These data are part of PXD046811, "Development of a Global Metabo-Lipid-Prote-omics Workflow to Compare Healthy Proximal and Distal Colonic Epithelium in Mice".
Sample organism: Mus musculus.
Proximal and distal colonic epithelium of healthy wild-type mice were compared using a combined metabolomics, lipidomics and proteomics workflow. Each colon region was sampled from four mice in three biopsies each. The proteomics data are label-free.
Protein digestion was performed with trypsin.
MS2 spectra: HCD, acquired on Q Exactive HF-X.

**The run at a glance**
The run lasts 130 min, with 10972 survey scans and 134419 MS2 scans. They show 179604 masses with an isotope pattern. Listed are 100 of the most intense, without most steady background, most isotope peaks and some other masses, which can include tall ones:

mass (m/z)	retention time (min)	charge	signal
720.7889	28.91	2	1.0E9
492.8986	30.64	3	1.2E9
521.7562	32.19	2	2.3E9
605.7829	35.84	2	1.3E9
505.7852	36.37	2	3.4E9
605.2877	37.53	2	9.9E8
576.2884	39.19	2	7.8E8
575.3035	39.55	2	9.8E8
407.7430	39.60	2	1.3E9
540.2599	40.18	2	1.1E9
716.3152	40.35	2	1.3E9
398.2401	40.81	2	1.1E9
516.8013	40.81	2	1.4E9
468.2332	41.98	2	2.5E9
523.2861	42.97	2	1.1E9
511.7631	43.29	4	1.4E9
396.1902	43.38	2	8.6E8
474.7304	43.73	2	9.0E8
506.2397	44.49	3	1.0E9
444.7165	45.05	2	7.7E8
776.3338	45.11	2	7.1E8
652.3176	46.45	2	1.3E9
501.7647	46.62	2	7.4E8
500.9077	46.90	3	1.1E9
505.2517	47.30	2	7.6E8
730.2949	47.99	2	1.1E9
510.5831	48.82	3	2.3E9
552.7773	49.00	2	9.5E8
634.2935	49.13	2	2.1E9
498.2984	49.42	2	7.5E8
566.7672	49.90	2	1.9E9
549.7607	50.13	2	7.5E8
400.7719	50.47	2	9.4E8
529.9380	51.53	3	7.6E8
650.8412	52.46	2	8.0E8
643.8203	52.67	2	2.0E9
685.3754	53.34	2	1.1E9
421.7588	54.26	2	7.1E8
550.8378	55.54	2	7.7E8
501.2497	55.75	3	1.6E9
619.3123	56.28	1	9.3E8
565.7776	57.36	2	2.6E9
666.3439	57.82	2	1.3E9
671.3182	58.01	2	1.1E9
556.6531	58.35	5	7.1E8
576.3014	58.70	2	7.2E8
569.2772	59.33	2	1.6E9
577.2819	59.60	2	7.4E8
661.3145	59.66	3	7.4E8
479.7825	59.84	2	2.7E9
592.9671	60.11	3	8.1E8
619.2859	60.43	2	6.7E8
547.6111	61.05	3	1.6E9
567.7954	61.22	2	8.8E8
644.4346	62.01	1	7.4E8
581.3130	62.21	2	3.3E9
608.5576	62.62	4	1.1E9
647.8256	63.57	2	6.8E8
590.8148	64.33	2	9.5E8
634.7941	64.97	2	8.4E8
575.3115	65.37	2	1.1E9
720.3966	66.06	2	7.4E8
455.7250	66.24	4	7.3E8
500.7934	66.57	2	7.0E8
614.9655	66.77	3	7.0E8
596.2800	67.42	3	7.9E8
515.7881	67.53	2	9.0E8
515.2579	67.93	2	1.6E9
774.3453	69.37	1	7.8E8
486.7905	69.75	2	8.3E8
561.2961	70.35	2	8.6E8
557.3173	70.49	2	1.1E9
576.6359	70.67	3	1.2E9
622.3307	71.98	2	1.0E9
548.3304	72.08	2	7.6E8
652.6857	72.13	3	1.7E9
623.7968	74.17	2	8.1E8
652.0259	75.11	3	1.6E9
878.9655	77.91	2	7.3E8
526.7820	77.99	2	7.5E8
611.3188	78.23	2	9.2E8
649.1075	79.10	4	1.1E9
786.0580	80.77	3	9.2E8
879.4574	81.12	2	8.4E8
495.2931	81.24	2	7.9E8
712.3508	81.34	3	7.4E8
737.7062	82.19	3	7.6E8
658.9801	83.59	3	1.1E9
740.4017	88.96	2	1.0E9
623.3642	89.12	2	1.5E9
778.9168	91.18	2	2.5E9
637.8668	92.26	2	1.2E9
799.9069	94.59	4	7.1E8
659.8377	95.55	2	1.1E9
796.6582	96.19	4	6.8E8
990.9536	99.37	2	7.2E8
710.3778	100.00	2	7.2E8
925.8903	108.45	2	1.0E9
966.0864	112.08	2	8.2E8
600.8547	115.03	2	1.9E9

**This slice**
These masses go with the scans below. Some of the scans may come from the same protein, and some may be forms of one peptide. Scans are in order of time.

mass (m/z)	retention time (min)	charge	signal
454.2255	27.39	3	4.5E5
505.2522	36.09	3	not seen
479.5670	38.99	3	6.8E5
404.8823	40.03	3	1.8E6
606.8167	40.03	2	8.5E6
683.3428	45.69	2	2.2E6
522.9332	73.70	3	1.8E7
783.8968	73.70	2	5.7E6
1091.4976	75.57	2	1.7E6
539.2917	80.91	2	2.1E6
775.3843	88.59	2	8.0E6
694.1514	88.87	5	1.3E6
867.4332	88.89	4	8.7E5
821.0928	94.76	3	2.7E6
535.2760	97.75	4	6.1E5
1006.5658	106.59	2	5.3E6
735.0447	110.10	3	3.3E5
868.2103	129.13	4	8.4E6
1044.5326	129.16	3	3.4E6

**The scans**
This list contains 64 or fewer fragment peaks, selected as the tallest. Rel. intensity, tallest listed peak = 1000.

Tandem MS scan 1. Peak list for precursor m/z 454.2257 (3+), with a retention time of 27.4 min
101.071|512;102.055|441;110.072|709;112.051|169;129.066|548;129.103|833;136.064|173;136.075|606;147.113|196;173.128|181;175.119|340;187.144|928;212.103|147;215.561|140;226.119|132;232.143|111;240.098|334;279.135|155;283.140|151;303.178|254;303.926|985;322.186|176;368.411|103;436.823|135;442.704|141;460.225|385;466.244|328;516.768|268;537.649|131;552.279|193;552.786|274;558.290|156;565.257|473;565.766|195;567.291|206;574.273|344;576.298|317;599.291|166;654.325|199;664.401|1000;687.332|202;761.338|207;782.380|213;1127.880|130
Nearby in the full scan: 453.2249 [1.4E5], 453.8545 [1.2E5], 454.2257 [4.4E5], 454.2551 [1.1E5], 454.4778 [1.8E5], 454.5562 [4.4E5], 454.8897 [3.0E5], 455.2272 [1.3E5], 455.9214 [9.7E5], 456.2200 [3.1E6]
Annotation: [(110.072, "immonium H"), (136.075, "immonium Y"), (101.071, "immonium Q"), (102.055, "a1+"), (460.225, "y7++"), (175.119, "y1+"), (240.098, "b2-H2O+"), (466.244, "y3+"), (516.768, "y8++"), (303.178, "y2+"), (782.380, "y6+"), (567.291, "y4+"), (654.325, "y5+"), (552.279, "y9++"), (322.186, "ALH internal")]
Ranking:
1. EQALHQSTYQR - 99%

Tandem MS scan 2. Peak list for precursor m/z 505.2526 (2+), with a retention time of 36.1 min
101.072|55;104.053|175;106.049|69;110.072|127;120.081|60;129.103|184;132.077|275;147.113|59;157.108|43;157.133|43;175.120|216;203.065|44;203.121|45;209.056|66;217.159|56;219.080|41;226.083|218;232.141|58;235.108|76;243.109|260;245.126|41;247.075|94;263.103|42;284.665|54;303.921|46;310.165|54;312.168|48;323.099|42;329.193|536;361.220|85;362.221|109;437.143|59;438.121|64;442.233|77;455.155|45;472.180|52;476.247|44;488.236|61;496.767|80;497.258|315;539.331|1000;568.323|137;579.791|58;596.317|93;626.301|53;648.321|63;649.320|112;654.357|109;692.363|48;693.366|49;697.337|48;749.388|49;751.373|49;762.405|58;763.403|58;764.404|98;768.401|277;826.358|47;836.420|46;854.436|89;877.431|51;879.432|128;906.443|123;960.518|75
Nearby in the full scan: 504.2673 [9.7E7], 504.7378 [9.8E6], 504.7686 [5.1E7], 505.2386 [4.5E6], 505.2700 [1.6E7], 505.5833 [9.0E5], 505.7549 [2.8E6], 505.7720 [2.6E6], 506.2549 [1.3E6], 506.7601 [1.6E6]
Annotation: none made
Ranking: no confident match

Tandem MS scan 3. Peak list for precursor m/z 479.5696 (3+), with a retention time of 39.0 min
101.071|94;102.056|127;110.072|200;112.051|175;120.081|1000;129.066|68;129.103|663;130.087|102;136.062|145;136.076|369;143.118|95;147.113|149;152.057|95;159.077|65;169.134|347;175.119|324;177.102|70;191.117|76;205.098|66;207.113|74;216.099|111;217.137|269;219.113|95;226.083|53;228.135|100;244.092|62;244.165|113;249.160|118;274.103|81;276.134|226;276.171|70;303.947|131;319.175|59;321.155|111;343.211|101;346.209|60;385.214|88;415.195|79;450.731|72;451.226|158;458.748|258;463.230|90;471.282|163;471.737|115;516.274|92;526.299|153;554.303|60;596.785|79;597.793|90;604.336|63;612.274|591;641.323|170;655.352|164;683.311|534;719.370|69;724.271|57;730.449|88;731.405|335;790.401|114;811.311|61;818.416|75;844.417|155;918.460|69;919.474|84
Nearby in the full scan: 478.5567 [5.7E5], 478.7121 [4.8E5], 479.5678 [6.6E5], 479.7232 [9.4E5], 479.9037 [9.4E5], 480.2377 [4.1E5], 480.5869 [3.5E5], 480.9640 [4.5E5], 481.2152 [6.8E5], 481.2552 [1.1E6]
Annotation: [(129.103, "y1-H2O+"), (136.076, "immonium Y"), (217.137, "a2+"), (110.072, "immonium H"), (655.352, "y7+"), (147.113, "y1+"), (130.087, "y1-NH3+"), (919.474, "y9+"), (596.785, "y12++"), (818.416, "y8+"), (346.209, "y4+"), (554.303, "y6+"), (319.175, "y7-H2O++")]
Ranking:
1. LMTGDTYTAHAGAK - 90%

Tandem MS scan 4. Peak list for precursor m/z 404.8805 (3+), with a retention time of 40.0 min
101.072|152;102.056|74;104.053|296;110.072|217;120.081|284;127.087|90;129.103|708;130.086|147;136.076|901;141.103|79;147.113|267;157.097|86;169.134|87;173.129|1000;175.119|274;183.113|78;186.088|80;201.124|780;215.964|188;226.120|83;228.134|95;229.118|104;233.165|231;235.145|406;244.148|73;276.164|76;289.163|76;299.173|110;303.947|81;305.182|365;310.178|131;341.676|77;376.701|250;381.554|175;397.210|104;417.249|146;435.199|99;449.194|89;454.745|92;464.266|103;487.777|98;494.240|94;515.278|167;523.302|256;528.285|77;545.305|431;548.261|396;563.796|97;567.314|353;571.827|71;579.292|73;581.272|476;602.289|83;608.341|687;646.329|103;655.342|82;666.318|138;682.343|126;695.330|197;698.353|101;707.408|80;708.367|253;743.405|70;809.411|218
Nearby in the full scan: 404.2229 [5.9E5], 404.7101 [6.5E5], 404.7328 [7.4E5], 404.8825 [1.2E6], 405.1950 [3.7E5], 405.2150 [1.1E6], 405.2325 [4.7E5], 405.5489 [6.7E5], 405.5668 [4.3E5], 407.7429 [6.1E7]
Annotation: [(136.076, "immonium Y"), (129.103, "y1-H2O+"), (305.182, "y3+"), (567.314, "y5+"), (104.053, "immonium M"), (147.113, "y1+"), (515.278, "b5+"), (130.086, "y1-NH3+"), (646.329, "b6+"), (698.353, "y6+"), (102.056, "immonium E")]
Ranking:
1. TKEGVMYVGTK - 90%

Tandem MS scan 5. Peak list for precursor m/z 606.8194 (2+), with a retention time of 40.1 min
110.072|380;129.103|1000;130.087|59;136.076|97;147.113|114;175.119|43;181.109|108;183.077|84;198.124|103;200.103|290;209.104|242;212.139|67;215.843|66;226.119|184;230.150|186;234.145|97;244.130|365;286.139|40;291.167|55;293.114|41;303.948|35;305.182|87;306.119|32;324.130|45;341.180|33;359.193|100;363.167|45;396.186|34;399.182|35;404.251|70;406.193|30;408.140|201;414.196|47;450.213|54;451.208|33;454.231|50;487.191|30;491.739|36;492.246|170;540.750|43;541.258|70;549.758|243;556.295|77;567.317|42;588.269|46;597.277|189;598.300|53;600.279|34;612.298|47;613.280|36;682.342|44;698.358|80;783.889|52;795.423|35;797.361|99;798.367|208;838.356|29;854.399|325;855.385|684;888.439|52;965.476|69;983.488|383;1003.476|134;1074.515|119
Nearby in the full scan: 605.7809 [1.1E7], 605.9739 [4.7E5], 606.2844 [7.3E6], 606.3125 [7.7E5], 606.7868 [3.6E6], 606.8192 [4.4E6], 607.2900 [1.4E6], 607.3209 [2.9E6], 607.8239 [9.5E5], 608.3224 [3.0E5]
Same neutral mass as scan 4, at another charge and at about the same time. The peaks in common include scan 4's y1+, y3+, y5+ and y6+.
Annotation: [(129.103, "y1-H2O+"), (983.488, "y9+"), (230.150, "b2+"), (492.246, "y9++"), (147.113, "y1+"), (359.193, "b3+"), (136.076, "immonium Y"), (305.182, "y3+"), (698.358, "y6+"), (556.295, "y10++"), (404.251, "y4+"), (965.476, "b9+"), (212.139, "b2-H2O+"), (130.087, "y1-NH3+"), (598.300, "prec-NH3++"), (567.317, "y5+"), (286.139, "EGV internal"), (341.180, "b3-H2O+")]
Ranking:
1. TKEGVMYVGTK - 99%

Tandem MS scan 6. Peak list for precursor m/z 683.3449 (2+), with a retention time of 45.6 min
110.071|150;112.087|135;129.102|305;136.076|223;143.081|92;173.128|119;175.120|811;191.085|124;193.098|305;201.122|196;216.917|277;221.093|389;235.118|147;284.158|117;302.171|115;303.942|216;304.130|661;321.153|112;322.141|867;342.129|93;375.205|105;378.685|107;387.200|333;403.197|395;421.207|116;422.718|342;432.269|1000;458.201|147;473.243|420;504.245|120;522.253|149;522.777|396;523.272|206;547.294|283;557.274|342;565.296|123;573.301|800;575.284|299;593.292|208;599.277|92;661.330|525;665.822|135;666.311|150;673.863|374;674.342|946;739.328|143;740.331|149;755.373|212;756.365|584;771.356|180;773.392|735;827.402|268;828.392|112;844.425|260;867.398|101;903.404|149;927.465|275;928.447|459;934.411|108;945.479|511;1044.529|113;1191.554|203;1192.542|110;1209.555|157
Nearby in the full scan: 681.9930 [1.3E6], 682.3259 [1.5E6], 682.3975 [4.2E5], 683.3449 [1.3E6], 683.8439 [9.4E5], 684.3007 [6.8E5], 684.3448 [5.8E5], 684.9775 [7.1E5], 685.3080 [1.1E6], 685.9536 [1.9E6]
Annotation: [(432.269, "y3+"), (674.342, "prec-H2O++"), (322.141, "b3+"), (175.120, "y1+"), (573.301, "y10++"), (773.392, "y6+"), (304.130, "b3-H2O+"), (756.365, "y6-NH3+"), (945.479, "y8+"), (928.447, "y8-NH3+"), (473.243, "y8++"), (522.777, "y9++"), (403.197, "b4-H2O+"), (221.093, "b2+"), (422.718, "y7++"), (387.200, "y6++"), (193.098, "a2+"), (575.284, "b6-H2O+"), (547.294, "y4+"), (927.465, "y8-H2O+"), (827.402, "y7-NH3+"), (844.425, "y7+"), (136.076, "immonium Y"), (755.373, "y6-H2O+"), (593.292, "b6+"), (1191.554, "b11+"), (201.122, "TV internal"), (522.253, "b5+"), (112.087, "immonium R-NH3"), (565.296, "a6+"), (504.245, "b5-H2O+"), (173.128, "TV-CO internal"), (421.207, "b4+"), (302.171, "TVT internal"), (1044.529, "y9+"), (934.411, "b9+"), (378.685, "y6-NH3++"), (342.129, "PED internal"), (599.277, "PEDTR internal")]
Ranking:
1. GYTVTAPEDTRR - 99%

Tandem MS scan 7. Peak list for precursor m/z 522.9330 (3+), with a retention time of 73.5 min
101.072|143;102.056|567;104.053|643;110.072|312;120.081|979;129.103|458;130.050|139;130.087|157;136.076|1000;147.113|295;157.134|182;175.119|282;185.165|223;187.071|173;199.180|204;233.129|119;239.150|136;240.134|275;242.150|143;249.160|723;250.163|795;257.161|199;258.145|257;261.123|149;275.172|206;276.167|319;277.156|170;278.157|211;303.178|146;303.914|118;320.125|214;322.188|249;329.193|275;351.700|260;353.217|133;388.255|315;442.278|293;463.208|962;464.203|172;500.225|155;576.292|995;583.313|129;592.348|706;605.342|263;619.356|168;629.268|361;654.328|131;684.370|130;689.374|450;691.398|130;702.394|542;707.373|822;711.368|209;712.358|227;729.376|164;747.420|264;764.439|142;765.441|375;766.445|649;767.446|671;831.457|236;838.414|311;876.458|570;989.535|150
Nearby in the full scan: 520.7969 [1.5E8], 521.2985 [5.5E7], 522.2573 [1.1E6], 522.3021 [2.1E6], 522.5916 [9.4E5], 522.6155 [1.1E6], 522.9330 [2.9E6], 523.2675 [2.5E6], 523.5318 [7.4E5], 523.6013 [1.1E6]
Annotation: [(120.081, "immonium F"), (707.373, "y6+"), (592.348, "y5+"), (104.053, "immonium M"), (102.056, "immonium E"), (129.103, "y1-H2O+"), (388.255, "y3+"), (838.414, "y7+"), (147.113, "y1+"), (240.134, "b2-NH3+"), (258.145, "y2-NH3+"), (712.358, "b6-NH3+"), (320.125, "DGF internal"), (711.368, "b6-H2O+"), (275.172, "y2+"), (257.161, "b2+"), (729.376, "b6+"), (130.087, "y1-NH3+"), (101.072, "a1+"), (239.150, "b2-H2O+"), (353.217, "b3-NH3+"), (583.313, "b5-NH3+")]
Ranking:
1. QKITEEMDGFLQK - 99%
Probably co-isolated: LAHPSLAGELLC(+57.02)QR (3+), giving y1+ 175.119, y2+ 303.178, b3+ 322.188, y3+ 463.208, y4+ 576.292, b6+ 619.356, y5+ 689.374, b8+ 747.420, b9+ 876.458

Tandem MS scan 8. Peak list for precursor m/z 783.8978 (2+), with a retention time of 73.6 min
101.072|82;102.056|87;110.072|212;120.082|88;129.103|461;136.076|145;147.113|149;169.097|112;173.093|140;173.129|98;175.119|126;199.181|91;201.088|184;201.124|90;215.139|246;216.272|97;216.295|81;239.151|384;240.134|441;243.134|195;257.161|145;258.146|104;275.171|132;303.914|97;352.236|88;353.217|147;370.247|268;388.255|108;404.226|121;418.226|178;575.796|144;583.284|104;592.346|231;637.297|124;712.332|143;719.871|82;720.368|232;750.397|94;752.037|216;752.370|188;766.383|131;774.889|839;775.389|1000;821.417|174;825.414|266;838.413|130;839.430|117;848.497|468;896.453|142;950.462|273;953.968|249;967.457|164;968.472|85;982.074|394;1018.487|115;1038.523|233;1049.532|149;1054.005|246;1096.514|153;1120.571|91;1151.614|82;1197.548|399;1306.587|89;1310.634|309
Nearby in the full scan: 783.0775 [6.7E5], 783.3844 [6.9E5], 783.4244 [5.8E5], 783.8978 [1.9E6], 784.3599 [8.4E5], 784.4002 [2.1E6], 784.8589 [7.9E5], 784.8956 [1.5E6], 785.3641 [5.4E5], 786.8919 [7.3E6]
The same neutral mass as scan 7, in a different charge state and at about the same time. Shared peaks include that scan's b2+, y1+, y2+, y3+, y5+ and y7+.
Annotation: [(775.389, "prec-NH3++"), (774.889, "prec-H2O++"), (129.103, "y1-H2O+"), (240.134, "b2-NH3+"), (1197.548, "y10+"), (239.151, "b2-H2O+"), (1310.634, "y11+"), (370.247, "b3+"), (215.139, "IT internal"), (592.346, "y5+"), (967.457, "y8+"), (147.113, "y1+"), (353.217, "b3-NH3+"), (257.161, "b2+"), (275.171, "y2+"), (838.413, "y7+"), (388.255, "y3+"), (258.146, "y2-NH3+"), (352.236, "b3-H2O+"), (120.082, "immonium F"), (102.056, "immonium E"), (101.072, "a1+"), (719.871, "y12++")]
Ranking:
1. QKITEEMDGFLQK - 99%

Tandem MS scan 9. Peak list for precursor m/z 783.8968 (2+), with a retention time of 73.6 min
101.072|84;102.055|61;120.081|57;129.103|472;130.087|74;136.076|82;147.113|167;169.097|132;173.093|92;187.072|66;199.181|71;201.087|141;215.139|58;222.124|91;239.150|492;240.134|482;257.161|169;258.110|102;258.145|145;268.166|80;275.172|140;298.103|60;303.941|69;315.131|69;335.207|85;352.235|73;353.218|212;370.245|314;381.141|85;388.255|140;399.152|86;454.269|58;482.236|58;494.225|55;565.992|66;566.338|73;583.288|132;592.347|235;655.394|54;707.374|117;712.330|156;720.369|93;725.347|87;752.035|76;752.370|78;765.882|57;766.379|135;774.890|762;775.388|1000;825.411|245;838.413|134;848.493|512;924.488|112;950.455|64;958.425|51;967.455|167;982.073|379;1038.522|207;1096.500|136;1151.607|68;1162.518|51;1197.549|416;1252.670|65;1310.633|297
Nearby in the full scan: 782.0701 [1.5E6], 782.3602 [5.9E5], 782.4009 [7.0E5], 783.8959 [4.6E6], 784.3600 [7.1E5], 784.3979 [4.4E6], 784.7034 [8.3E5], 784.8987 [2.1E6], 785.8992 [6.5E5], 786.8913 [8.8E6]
The same neutral mass as scan 7, at another charge and at about the same time. Recurring here: scan 7's b2+, y1+, y2+, y3+, y5+, y6+ and y7+.
Annotation: [(775.388, "prec-NH3++"), (774.890, "prec-H2O++"), (239.150, "b2-H2O+"), (240.134, "b2-NH3+"), (129.103, "y1-H2O+"), (1197.549, "y10+"), (370.245, "b3+"), (1310.633, "y11+"), (592.347, "y5+"), (353.218, "b3-NH3+"), (257.161, "b2+"), (147.113, "y1+"), (967.455, "y8+"), (258.145, "y2-NH3+"), (275.172, "y2+"), (388.255, "y3+"), (1096.500, "y9+"), (838.413, "y7+"), (707.374, "y6+"), (101.072, "a1+"), (130.087, "y1-NH3+"), (352.235, "b3-H2O+"), (102.055, "immonium E"), (215.139, "IT internal"), (454.269, "b4-NH3+"), (120.081, "immonium F"), (1162.518, "b10-NH3+"), (958.425, "b8-NH3+")]
Ranking:
1. QKITEEMDGFLQK - 99%

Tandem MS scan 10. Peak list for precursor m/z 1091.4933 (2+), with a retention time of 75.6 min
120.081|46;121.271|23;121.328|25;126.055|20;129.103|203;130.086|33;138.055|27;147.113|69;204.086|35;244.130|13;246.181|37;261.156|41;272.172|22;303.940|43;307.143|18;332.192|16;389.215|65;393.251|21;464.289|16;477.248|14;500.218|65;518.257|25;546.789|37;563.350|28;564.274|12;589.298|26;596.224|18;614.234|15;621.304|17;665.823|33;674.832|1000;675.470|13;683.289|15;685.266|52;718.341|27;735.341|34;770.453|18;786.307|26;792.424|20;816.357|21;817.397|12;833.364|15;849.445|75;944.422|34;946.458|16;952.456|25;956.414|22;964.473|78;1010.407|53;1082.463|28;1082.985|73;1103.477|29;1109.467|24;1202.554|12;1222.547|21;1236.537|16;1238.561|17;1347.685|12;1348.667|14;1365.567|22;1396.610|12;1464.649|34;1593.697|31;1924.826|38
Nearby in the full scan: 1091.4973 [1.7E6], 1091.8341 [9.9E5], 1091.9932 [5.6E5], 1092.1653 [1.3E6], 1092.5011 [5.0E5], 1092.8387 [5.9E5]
Annotation: [(129.103, "y1-H2O+"), (1082.985, "prec-NH3++"), (147.113, "y1+"), (389.215, "y4+"), (120.081, "immonium F"), (261.156, "y2+"), (1464.649, "b11+"), (944.422, "b7+"), (130.086, "y1-NH3+"), (1593.697, "b12+"), (718.341, "y7+"), (589.298, "y6+"), (518.257, "y5+"), (1365.567, "b10+"), (1238.561, "y11+"), (946.458, "y9+"), (1236.537, "b9+"), (332.192, "y3+"), (683.289, "b10++"), (244.130, "y2-NH3+"), (817.397, "y8+")]
Ranking:
1. NFFTRYDYEEVEAEGANK - 99%

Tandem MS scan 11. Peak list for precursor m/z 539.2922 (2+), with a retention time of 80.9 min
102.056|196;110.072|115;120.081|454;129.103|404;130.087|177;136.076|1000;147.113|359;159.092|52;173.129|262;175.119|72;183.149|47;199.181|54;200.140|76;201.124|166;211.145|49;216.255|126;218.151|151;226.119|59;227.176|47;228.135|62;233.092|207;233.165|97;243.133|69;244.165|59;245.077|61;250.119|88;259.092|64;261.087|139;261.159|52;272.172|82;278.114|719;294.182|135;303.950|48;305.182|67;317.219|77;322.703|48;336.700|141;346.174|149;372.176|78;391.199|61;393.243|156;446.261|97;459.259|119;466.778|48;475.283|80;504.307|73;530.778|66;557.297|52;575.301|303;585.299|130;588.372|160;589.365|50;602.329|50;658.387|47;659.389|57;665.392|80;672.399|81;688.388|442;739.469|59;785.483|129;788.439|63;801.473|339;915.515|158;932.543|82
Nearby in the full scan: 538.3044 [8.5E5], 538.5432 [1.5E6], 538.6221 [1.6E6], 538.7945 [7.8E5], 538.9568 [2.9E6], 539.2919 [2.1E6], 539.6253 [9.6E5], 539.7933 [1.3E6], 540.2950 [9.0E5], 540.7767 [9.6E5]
Annotation: [(129.103, "y1-H2O+"), (147.113, "y1+"), (575.301, "b6-H2O+"), (130.087, "y1-NH3+"), (110.072, "immonium H"), (530.778, "prec-NH3++"), (244.165, "y2+")]
Ranking:
1. KHNGVGGSPPK - 60%

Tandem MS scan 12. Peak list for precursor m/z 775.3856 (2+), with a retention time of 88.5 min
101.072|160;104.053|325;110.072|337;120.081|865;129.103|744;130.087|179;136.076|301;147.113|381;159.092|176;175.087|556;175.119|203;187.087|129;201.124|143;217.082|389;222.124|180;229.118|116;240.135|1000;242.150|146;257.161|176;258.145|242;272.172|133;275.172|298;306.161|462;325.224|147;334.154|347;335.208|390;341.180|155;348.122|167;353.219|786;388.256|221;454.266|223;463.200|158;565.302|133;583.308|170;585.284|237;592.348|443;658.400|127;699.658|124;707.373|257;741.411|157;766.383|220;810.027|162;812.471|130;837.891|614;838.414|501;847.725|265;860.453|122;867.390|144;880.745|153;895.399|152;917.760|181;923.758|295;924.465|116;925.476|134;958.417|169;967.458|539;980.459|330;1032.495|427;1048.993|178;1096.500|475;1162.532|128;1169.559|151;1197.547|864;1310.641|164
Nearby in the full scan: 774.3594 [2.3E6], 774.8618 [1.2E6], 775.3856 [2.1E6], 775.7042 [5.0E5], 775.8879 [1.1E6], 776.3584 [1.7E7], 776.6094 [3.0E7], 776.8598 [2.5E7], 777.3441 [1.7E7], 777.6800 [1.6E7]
Against scan 7, the neutral mass is about 17.02 Da lighter. The peaks in common include scan 7's y1+, y2+, y3+, y5+, y6+ and y7+. Moved by the same mass: that scan's b2+ to 240.135.
Annotation: [(240.135, "b2+"), (120.081, "immonium F"), (1197.547, "y10+"), (353.219, "b3+"), (129.103, "y1-H2O+"), (967.458, "y8+"), (838.414, "y7+"), (1096.500, "y9+"), (592.348, "y5+"), (335.208, "b3-H2O+"), (147.113, "y1+"), (104.053, "immonium M"), (275.172, "y2+"), (707.373, "y6+"), (258.145, "y2-NH3+"), (454.266, "b4+"), (388.256, "y3+"), (766.383, "prec-H2O++"), (222.124, "b2-H2O+"), (130.087, "y1-NH3+"), (257.161, "y2-H2O+"), (583.308, "b5+"), (958.417, "b8+"), (1310.641, "y11+"), (101.072, "immonium Q"), (325.224, "a3+"), (242.150, "LQ internal"), (565.302, "b5-H2O+")]
Ranking:
1. (-17.03)-QKITEEMDGFLQK - 99%
Probably co-isolated: FWEVISDEHGIDPTGSYHGDSDLQLER (4+), giving y1+ 175.119, b2+ 334.154, b3+ 463.200, y7+ 860.453, y9+ 1032.495, y10+ 1169.559

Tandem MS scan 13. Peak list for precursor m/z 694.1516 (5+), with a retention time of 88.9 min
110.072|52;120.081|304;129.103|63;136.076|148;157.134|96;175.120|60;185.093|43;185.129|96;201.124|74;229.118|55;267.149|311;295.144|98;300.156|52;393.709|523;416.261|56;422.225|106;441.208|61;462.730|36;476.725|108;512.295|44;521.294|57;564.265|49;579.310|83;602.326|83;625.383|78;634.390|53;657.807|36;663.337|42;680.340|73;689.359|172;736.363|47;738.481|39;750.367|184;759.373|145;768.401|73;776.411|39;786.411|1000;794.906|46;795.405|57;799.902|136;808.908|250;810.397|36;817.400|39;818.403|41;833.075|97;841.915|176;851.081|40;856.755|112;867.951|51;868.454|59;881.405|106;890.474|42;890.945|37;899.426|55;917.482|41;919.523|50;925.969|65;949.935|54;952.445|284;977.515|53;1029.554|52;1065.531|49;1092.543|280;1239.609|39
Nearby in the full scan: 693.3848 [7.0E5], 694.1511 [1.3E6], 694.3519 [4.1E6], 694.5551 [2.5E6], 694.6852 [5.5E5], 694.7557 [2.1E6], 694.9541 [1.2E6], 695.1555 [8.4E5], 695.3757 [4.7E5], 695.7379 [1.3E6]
Annotation: [(786.411, "y7+"), (393.709, "y7++"), (120.081, "immonium F"), (808.908, "b15++"), (750.367, "b14-H2O++"), (689.359, "y6+"), (136.076, "immonium Y"), (759.373, "b14++"), (799.902, "b15-H2O++"), (856.755, "b24+++"), (833.075, "b23+++"), (185.129, "AI internal"), (157.134, "AI-CO internal"), (579.310, "b10++"), (602.326, "y5+"), (201.124, "TV internal"), (680.340, "b6+"), (768.401, "y7-H2O+"), (925.969, "y17++"), (175.120, "y1+"), (795.405, "y15-H2O++ 13C"), (416.261, "y3+"), (1029.554, "b9+"), (110.072, "immonium H"), (794.906, "y15-H2O++"), (185.093, "PS internal"), (817.400, "b7+")]
Ranking:
1. YSFKGPHLVQSDGTVPFWAHAGNAIPSADQIR - 90%
Probably co-isolated: FFDDDLLVSTSK (2+), giving b2+ 295.144, y4+ 422.225, y5+ 521.294, y9+ 977.515, y10+ 1092.543, y11+ 1239.609

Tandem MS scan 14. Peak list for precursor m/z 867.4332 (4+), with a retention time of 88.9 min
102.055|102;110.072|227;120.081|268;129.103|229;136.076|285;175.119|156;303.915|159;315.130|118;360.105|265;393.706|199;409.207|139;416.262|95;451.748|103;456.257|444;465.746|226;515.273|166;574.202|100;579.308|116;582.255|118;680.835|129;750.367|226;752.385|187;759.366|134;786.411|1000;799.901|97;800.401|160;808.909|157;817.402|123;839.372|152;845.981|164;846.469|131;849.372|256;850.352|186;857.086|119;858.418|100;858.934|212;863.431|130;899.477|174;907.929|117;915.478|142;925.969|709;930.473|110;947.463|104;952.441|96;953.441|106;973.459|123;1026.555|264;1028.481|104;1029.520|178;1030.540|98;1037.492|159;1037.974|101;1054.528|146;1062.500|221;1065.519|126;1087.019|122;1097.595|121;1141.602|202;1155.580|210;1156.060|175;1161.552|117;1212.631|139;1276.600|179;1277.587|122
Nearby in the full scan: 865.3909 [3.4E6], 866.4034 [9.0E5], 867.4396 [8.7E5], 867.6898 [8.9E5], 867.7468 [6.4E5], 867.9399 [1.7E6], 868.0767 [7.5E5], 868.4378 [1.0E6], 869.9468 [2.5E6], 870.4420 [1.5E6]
Same neutral mass as scan 13, in a different charge state and at about the same time. Shared peaks include that scan's b10++, b14++, b15++, y1+, y3+, y7+, y7++ and y17++.
Annotation: [(786.411, "y7+"), (925.969, "y17++"), (136.076, "immonium Y"), (120.081, "immonium F"), (110.072, "immonium H"), (465.746, "b8++"), (750.367, "b14-H2O++"), (1155.580, "y22++"), (1141.602, "y11+"), (393.706, "y7++"), (752.385, "b20+++"), (899.477, "y8+"), (515.273, "b9++"), (800.401, "b15-NH3++"), (808.909, "b15++"), (175.119, "y1+"), (1054.528, "y20++"), (1212.631, "y12+"), (409.207, "b7++"), (759.366, "b14++"), (817.402, "b7+"), (315.130, "ADQ internal"), (579.308, "b10++"), (930.473, "b8+"), (799.901, "b15-H2O++"), (416.262, "y3+")]
Ranking:
1. YSFKGPHLVQSDGTVPFWAHAGNAIPSADQIR - 90%

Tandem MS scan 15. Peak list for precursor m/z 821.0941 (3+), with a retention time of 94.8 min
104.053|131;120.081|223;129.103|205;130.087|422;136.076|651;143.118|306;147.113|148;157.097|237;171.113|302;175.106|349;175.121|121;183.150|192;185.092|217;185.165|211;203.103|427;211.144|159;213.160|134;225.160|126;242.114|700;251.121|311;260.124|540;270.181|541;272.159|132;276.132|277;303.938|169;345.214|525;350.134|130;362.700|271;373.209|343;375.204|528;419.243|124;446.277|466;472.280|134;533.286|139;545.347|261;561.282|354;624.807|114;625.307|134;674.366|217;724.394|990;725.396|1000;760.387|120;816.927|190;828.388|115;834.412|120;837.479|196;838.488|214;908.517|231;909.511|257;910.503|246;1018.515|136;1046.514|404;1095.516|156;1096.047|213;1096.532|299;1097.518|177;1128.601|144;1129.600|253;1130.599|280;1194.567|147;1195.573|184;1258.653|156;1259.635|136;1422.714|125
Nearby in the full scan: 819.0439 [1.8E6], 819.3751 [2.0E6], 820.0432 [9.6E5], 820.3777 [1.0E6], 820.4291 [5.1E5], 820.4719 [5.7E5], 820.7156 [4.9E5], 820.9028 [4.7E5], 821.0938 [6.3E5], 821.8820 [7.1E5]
Annotation: [(270.181, "b3+"), (130.087, "y1-NH3+"), (1046.514, "y19++"), (143.118, "a2+"), (171.113, "b2+"), (120.081, "immonium F"), (1096.047, "y20++"), (129.103, "y1-H2O+"), (147.113, "y1+"), (760.387, "y7+")]
Ranking:
1. IGVVGGSDFEKLQEQLGNDVVEK isolated at M+1 - 60%

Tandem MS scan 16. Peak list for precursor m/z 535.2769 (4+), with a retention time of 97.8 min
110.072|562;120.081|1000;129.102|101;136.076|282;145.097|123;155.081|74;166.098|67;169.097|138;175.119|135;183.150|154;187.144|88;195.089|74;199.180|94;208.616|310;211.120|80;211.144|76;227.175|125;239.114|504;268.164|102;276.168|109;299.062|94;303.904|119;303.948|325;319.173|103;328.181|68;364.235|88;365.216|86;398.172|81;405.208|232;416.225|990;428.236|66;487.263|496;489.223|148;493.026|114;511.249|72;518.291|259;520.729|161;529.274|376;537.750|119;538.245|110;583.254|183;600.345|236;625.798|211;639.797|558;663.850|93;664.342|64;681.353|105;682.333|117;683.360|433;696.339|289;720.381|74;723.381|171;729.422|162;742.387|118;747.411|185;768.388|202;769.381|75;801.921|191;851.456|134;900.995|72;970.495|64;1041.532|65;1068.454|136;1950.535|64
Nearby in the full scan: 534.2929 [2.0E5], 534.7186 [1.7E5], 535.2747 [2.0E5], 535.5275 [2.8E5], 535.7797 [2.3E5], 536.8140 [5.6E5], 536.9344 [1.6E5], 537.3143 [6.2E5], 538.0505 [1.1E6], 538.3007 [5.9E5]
Annotation: [(120.081, "immonium F"), (416.225, "y4+"), (110.072, "immonium H"), (639.797, "b10++"), (487.263, "y5+"), (208.616, "y4++"), (696.339, "b11++"), (600.345, "y6+"), (747.411, "y7+"), (583.254, "b9++"), (183.150, "PL-CO internal"), (169.097, "AP internal"), (1068.454, "b8+"), (175.119, "y1+"), (227.175, "LL internal"), (319.173, "y3+"), (199.180, "LL-CO internal"), (398.172, "b6++"), (211.144, "PL internal")]
Ranking:
1. HC(+57.02)FVHNLC(+57.02)PLLFLAPSGR - 99%

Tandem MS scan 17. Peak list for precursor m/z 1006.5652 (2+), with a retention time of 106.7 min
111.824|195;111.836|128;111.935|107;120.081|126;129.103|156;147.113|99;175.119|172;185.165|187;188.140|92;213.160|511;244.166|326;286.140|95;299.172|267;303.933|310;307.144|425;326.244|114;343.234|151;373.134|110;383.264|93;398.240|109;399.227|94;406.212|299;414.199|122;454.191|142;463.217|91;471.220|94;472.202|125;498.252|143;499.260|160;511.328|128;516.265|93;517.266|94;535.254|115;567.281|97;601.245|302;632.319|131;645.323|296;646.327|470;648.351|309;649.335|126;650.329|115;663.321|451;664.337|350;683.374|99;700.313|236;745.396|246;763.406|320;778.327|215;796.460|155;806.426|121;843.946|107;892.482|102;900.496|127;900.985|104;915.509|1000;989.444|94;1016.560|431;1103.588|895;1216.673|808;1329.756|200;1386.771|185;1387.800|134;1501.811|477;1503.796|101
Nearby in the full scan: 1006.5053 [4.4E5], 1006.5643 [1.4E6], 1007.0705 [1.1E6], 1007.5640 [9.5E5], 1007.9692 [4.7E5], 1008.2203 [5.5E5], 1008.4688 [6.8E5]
Annotation: [(915.509, "y8+"), (1103.588, "y10+"), (1216.673, "y11+"), (213.160, "b2+"), (1501.811, "y14+"), (1016.560, "y9+"), (648.351, "y5+"), (299.172, "IGQ internal"), (1329.756, "y12+"), (185.165, "a2+"), (1386.771, "y13+"), (175.119, "y1+"), (796.460, "b8+"), (511.328, "b5+"), (900.496, "y17++"), (414.199, "IGQN(+0.98) internal"), (806.426, "y15-H2O++"), (326.244, "b3+"), (398.240, "VIGQ internal"), (843.946, "y16++"), (683.374, "b7+"), (286.140, "N(+0.98)GI internal"), (399.227, "N(+0.98)GIL internal"), (383.264, "b4+")]
Ranking:
1. LVIGQN(+0.98)GILSTPAVSC(+57.02)IIR - 99%

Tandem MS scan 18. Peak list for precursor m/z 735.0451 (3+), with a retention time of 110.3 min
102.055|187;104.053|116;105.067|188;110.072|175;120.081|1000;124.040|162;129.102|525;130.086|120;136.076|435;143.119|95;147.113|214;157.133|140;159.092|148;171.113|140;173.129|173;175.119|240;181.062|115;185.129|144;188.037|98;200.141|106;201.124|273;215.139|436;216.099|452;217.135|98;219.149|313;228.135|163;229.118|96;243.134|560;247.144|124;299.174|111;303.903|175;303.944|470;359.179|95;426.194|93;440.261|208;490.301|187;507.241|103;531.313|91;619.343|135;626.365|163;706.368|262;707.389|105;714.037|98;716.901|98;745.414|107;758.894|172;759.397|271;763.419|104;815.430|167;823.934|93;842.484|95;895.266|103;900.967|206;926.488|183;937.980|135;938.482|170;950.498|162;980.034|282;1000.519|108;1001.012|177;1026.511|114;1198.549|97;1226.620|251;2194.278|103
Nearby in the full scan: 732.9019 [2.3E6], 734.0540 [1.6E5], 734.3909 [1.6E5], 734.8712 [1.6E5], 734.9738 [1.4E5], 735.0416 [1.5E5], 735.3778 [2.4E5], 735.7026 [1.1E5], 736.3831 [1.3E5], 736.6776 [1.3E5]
Annotation: [(120.081, "immonium F"), (216.099, "b2+"), (136.076, "immonium Y"), (759.397, "y13++ 13C"), (175.119, "y1+"), (440.261, "y4+"), (926.488, "y8+"), (110.072, "immonium H"), (758.894, "y13++"), (938.482, "y16++ 13C"), (815.430, "y14++"), (626.365, "y6+"), (937.980, "y16++"), (104.053, "immonium M"), (745.414, "y7-H2O+"), (763.419, "y7+"), (359.179, "LNM internal"), (426.194, "b4-NH3+")]
Ranking:
1. SQLNMLAC(+57.02)FLVYHSVPAPR - 99%

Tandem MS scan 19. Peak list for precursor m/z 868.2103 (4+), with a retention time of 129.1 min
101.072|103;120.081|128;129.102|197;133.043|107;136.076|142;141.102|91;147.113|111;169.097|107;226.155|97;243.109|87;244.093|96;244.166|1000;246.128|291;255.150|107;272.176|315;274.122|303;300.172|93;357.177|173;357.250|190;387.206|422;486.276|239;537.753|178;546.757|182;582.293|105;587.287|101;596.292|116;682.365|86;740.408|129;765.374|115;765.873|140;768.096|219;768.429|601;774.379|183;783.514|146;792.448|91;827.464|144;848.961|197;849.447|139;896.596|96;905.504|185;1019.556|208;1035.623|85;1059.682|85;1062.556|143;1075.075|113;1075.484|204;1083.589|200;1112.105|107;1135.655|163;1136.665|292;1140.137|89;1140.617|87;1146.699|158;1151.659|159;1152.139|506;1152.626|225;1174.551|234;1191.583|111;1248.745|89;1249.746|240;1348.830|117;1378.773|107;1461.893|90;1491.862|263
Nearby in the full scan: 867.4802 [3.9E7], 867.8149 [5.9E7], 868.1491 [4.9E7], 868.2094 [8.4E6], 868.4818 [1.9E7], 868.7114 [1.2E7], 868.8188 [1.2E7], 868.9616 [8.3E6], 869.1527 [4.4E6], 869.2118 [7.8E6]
Annotation: [(244.166, "y2+"), (387.206, "b7-H2O++"), (274.122, "C(+57.02)L internal"), (246.128, "C(+57.02)L-CO internal"), (1174.551, "b11-NH3+"), (1019.556, "y17++"), (1075.484, "b10-NH3+"), (1083.589, "y18++"), (848.961, "y14++"), (129.102, "y1-H2O+"), (357.250, "y3+"), (905.504, "y15++"), (774.379, "b14++"), (546.757, "b10++"), (537.753, "b10-H2O++"), (357.177, "IQD internal"), (1146.699, "y10+"), (783.514, "y7+"), (136.076, "immonium Y"), (765.873, "b14-NH3++"), (596.292, "b11++"), (765.374, "b14-H2O++"), (1075.075, "y18-NH3++"), (147.113, "y1+"), (1191.583, "b11+"), (133.043, "immonium C(cam)"), (101.072, "a1+"), (587.287, "b11-H2O++"), (226.155, "y2-H2O+"), (896.596, "y8+"), (244.093, "QD internal"), (1140.137, "y19++"), (243.109, "b2+")]
Ranking:
1. QNIQGHLGEDVIQDLINYC(+57.02)LSYIANIKLPK - 90%

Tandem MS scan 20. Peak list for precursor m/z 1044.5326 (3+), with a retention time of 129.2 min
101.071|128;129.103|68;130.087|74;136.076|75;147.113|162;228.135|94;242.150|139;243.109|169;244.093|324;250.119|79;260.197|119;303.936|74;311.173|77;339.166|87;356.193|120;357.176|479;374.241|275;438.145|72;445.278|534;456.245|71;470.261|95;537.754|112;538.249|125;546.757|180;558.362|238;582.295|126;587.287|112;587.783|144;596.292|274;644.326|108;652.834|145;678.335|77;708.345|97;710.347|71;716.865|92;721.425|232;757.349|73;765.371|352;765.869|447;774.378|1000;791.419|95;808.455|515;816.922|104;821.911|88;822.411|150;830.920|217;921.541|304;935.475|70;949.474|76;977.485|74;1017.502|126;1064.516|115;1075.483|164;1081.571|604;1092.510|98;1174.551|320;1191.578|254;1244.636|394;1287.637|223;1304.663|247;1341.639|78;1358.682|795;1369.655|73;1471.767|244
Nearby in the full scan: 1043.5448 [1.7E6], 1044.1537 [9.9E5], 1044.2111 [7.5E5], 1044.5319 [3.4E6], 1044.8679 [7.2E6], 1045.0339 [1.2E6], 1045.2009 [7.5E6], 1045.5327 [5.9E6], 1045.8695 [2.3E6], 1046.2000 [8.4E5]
Compared with scan 19, this peptide measures about 338.24 Da lighter. Shared peaks include scan 19's b2+, b10++, b11+, b11++, b14++ and y1+. Moved by the same mass: that scan's y7+ to 445.278 (y4+ here), y8+ to 558.362 (y5+ here), y10+ to 808.455 (y7+ here).
Annotation: [(774.378, "b14++"), (1358.682, "y11+"), (1081.571, "y9+"), (445.278, "y4+"), (808.455, "y7+"), (357.176, "IQD internal"), (765.869, "b14-NH3++"), (1244.636, "y10+"), (765.371, "b14-H2O++"), (244.093, "QD internal"), (1174.551, "b11-NH3+"), (921.541, "y8+"), (374.241, "y3+"), (596.292, "b11++"), (1191.578, "b11+"), (1304.663, "b12+"), (1471.767, "y12+"), (558.362, "y5+"), (721.425, "y6+"), (830.920, "b15++"), (546.757, "b10++"), (243.109, "b2+"), (1075.483, "b10-NH3+"), (147.113, "y1+"), (822.411, "b15-NH3++"), (652.834, "b12++"), (587.783, "b11-NH3++"), (242.150, "IQ internal"), (101.071, "a1+"), (1017.502, "b18-NH3++"), (538.249, "b10-NH3++"), (356.193, "b3+"), (260.197, "y2+"), (1064.516, "a10+"), (587.287, "b11-H2O++"), (537.754, "b10-H2O++"), (644.326, "b12-NH3++"), (1092.510, "b10+"), (708.345, "b13-NH3++"), (470.261, "IQDL internal"), (791.419, "b7+"), (228.135, "NI internal"), (716.865, "b13++"), (821.911, "b15-H2O++"), (339.166, "b3-NH3+"), (678.335, "b6+"), (136.076, "immonium Y"), (130.087, "y1-NH3+"), (977.485, "b9+"), (438.145, "NYC(+57.02) internal"), (456.245, "DVIQ internal"), (935.475, "b17-H2O++"), (129.103, "y1-H2O+")]
Ranking:
1. QNIQGHLGEDVIQDLINYC(+57.02)LSYIANIK - 99%

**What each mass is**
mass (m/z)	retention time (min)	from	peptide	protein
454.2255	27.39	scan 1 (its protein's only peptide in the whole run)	EQALHQSTYQR	Slc7a14 (rests on one peptide)
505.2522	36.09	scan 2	unassigned	-
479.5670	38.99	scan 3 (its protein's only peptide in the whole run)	LMTGDTYTAHAGAK	Abl1 (or a close relative) (rests on one peptide)
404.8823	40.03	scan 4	TKEGVMYVGTK	Sncg
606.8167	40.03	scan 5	TKEGVMYVGTK	Sncg
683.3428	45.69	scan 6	GYTVTAPEDTRR	Pmm2
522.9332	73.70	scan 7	QKITEEMDGFLQK	Pmm2
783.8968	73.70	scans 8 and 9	QKITEEMDGFLQK	Pmm2
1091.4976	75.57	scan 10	NFFTRYDYEEVEAEGANK	Pgm1
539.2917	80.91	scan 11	KHNGVGGSPPK (uncertain)	Sin3a, if the peptide is right
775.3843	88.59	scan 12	(-17.03)-QKITEEMDGFLQK	Pmm2
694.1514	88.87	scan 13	YSFKGPHLVQSDGTVPFWAHAGNAIPSADQIR	Lman1
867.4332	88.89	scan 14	YSFKGPHLVQSDGTVPFWAHAGNAIPSADQIR	Lman1
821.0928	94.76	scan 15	IGVVGGSDFEKLQEQLGNDVVEK isolated at M+1 (uncertain)	Pmm2, if the peptide is right
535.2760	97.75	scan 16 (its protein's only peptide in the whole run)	HC(+57.02)FVHNLC(+57.02)PLLFLAPSGR	Smug1 (rests on one peptide)
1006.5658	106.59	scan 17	LVIGQN(+0.98)GILSTPAVSC(+57.02)IIR	Pgm1
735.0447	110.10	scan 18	SQLNMLAC(+57.02)FLVYHSVPAPR	Anapc1
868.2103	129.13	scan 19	QNIQGHLGEDVIQDLINYC(+57.02)LSYIANIKLPK	Pmm2
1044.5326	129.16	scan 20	QNIQGHLGEDVIQDLINYC(+57.02)LSYIANIK	Pmm2

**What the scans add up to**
- Scans 6, 7, 8, 9, 12, 19 and 20: 4 peptides of Phosphomannomutase 2 (Pmm2, Q9Z2M7). These scans cover residues 18-30, 81-110 and 224-235 of its 242 residues. Scan 15 may belong here too.
- Scans 10 and 17: 2 peptides of Phosphoglucomutase-1 (Pgm1, Q9D0F9). These scans cover residues 86-104 and 423-440 of its 562 residues.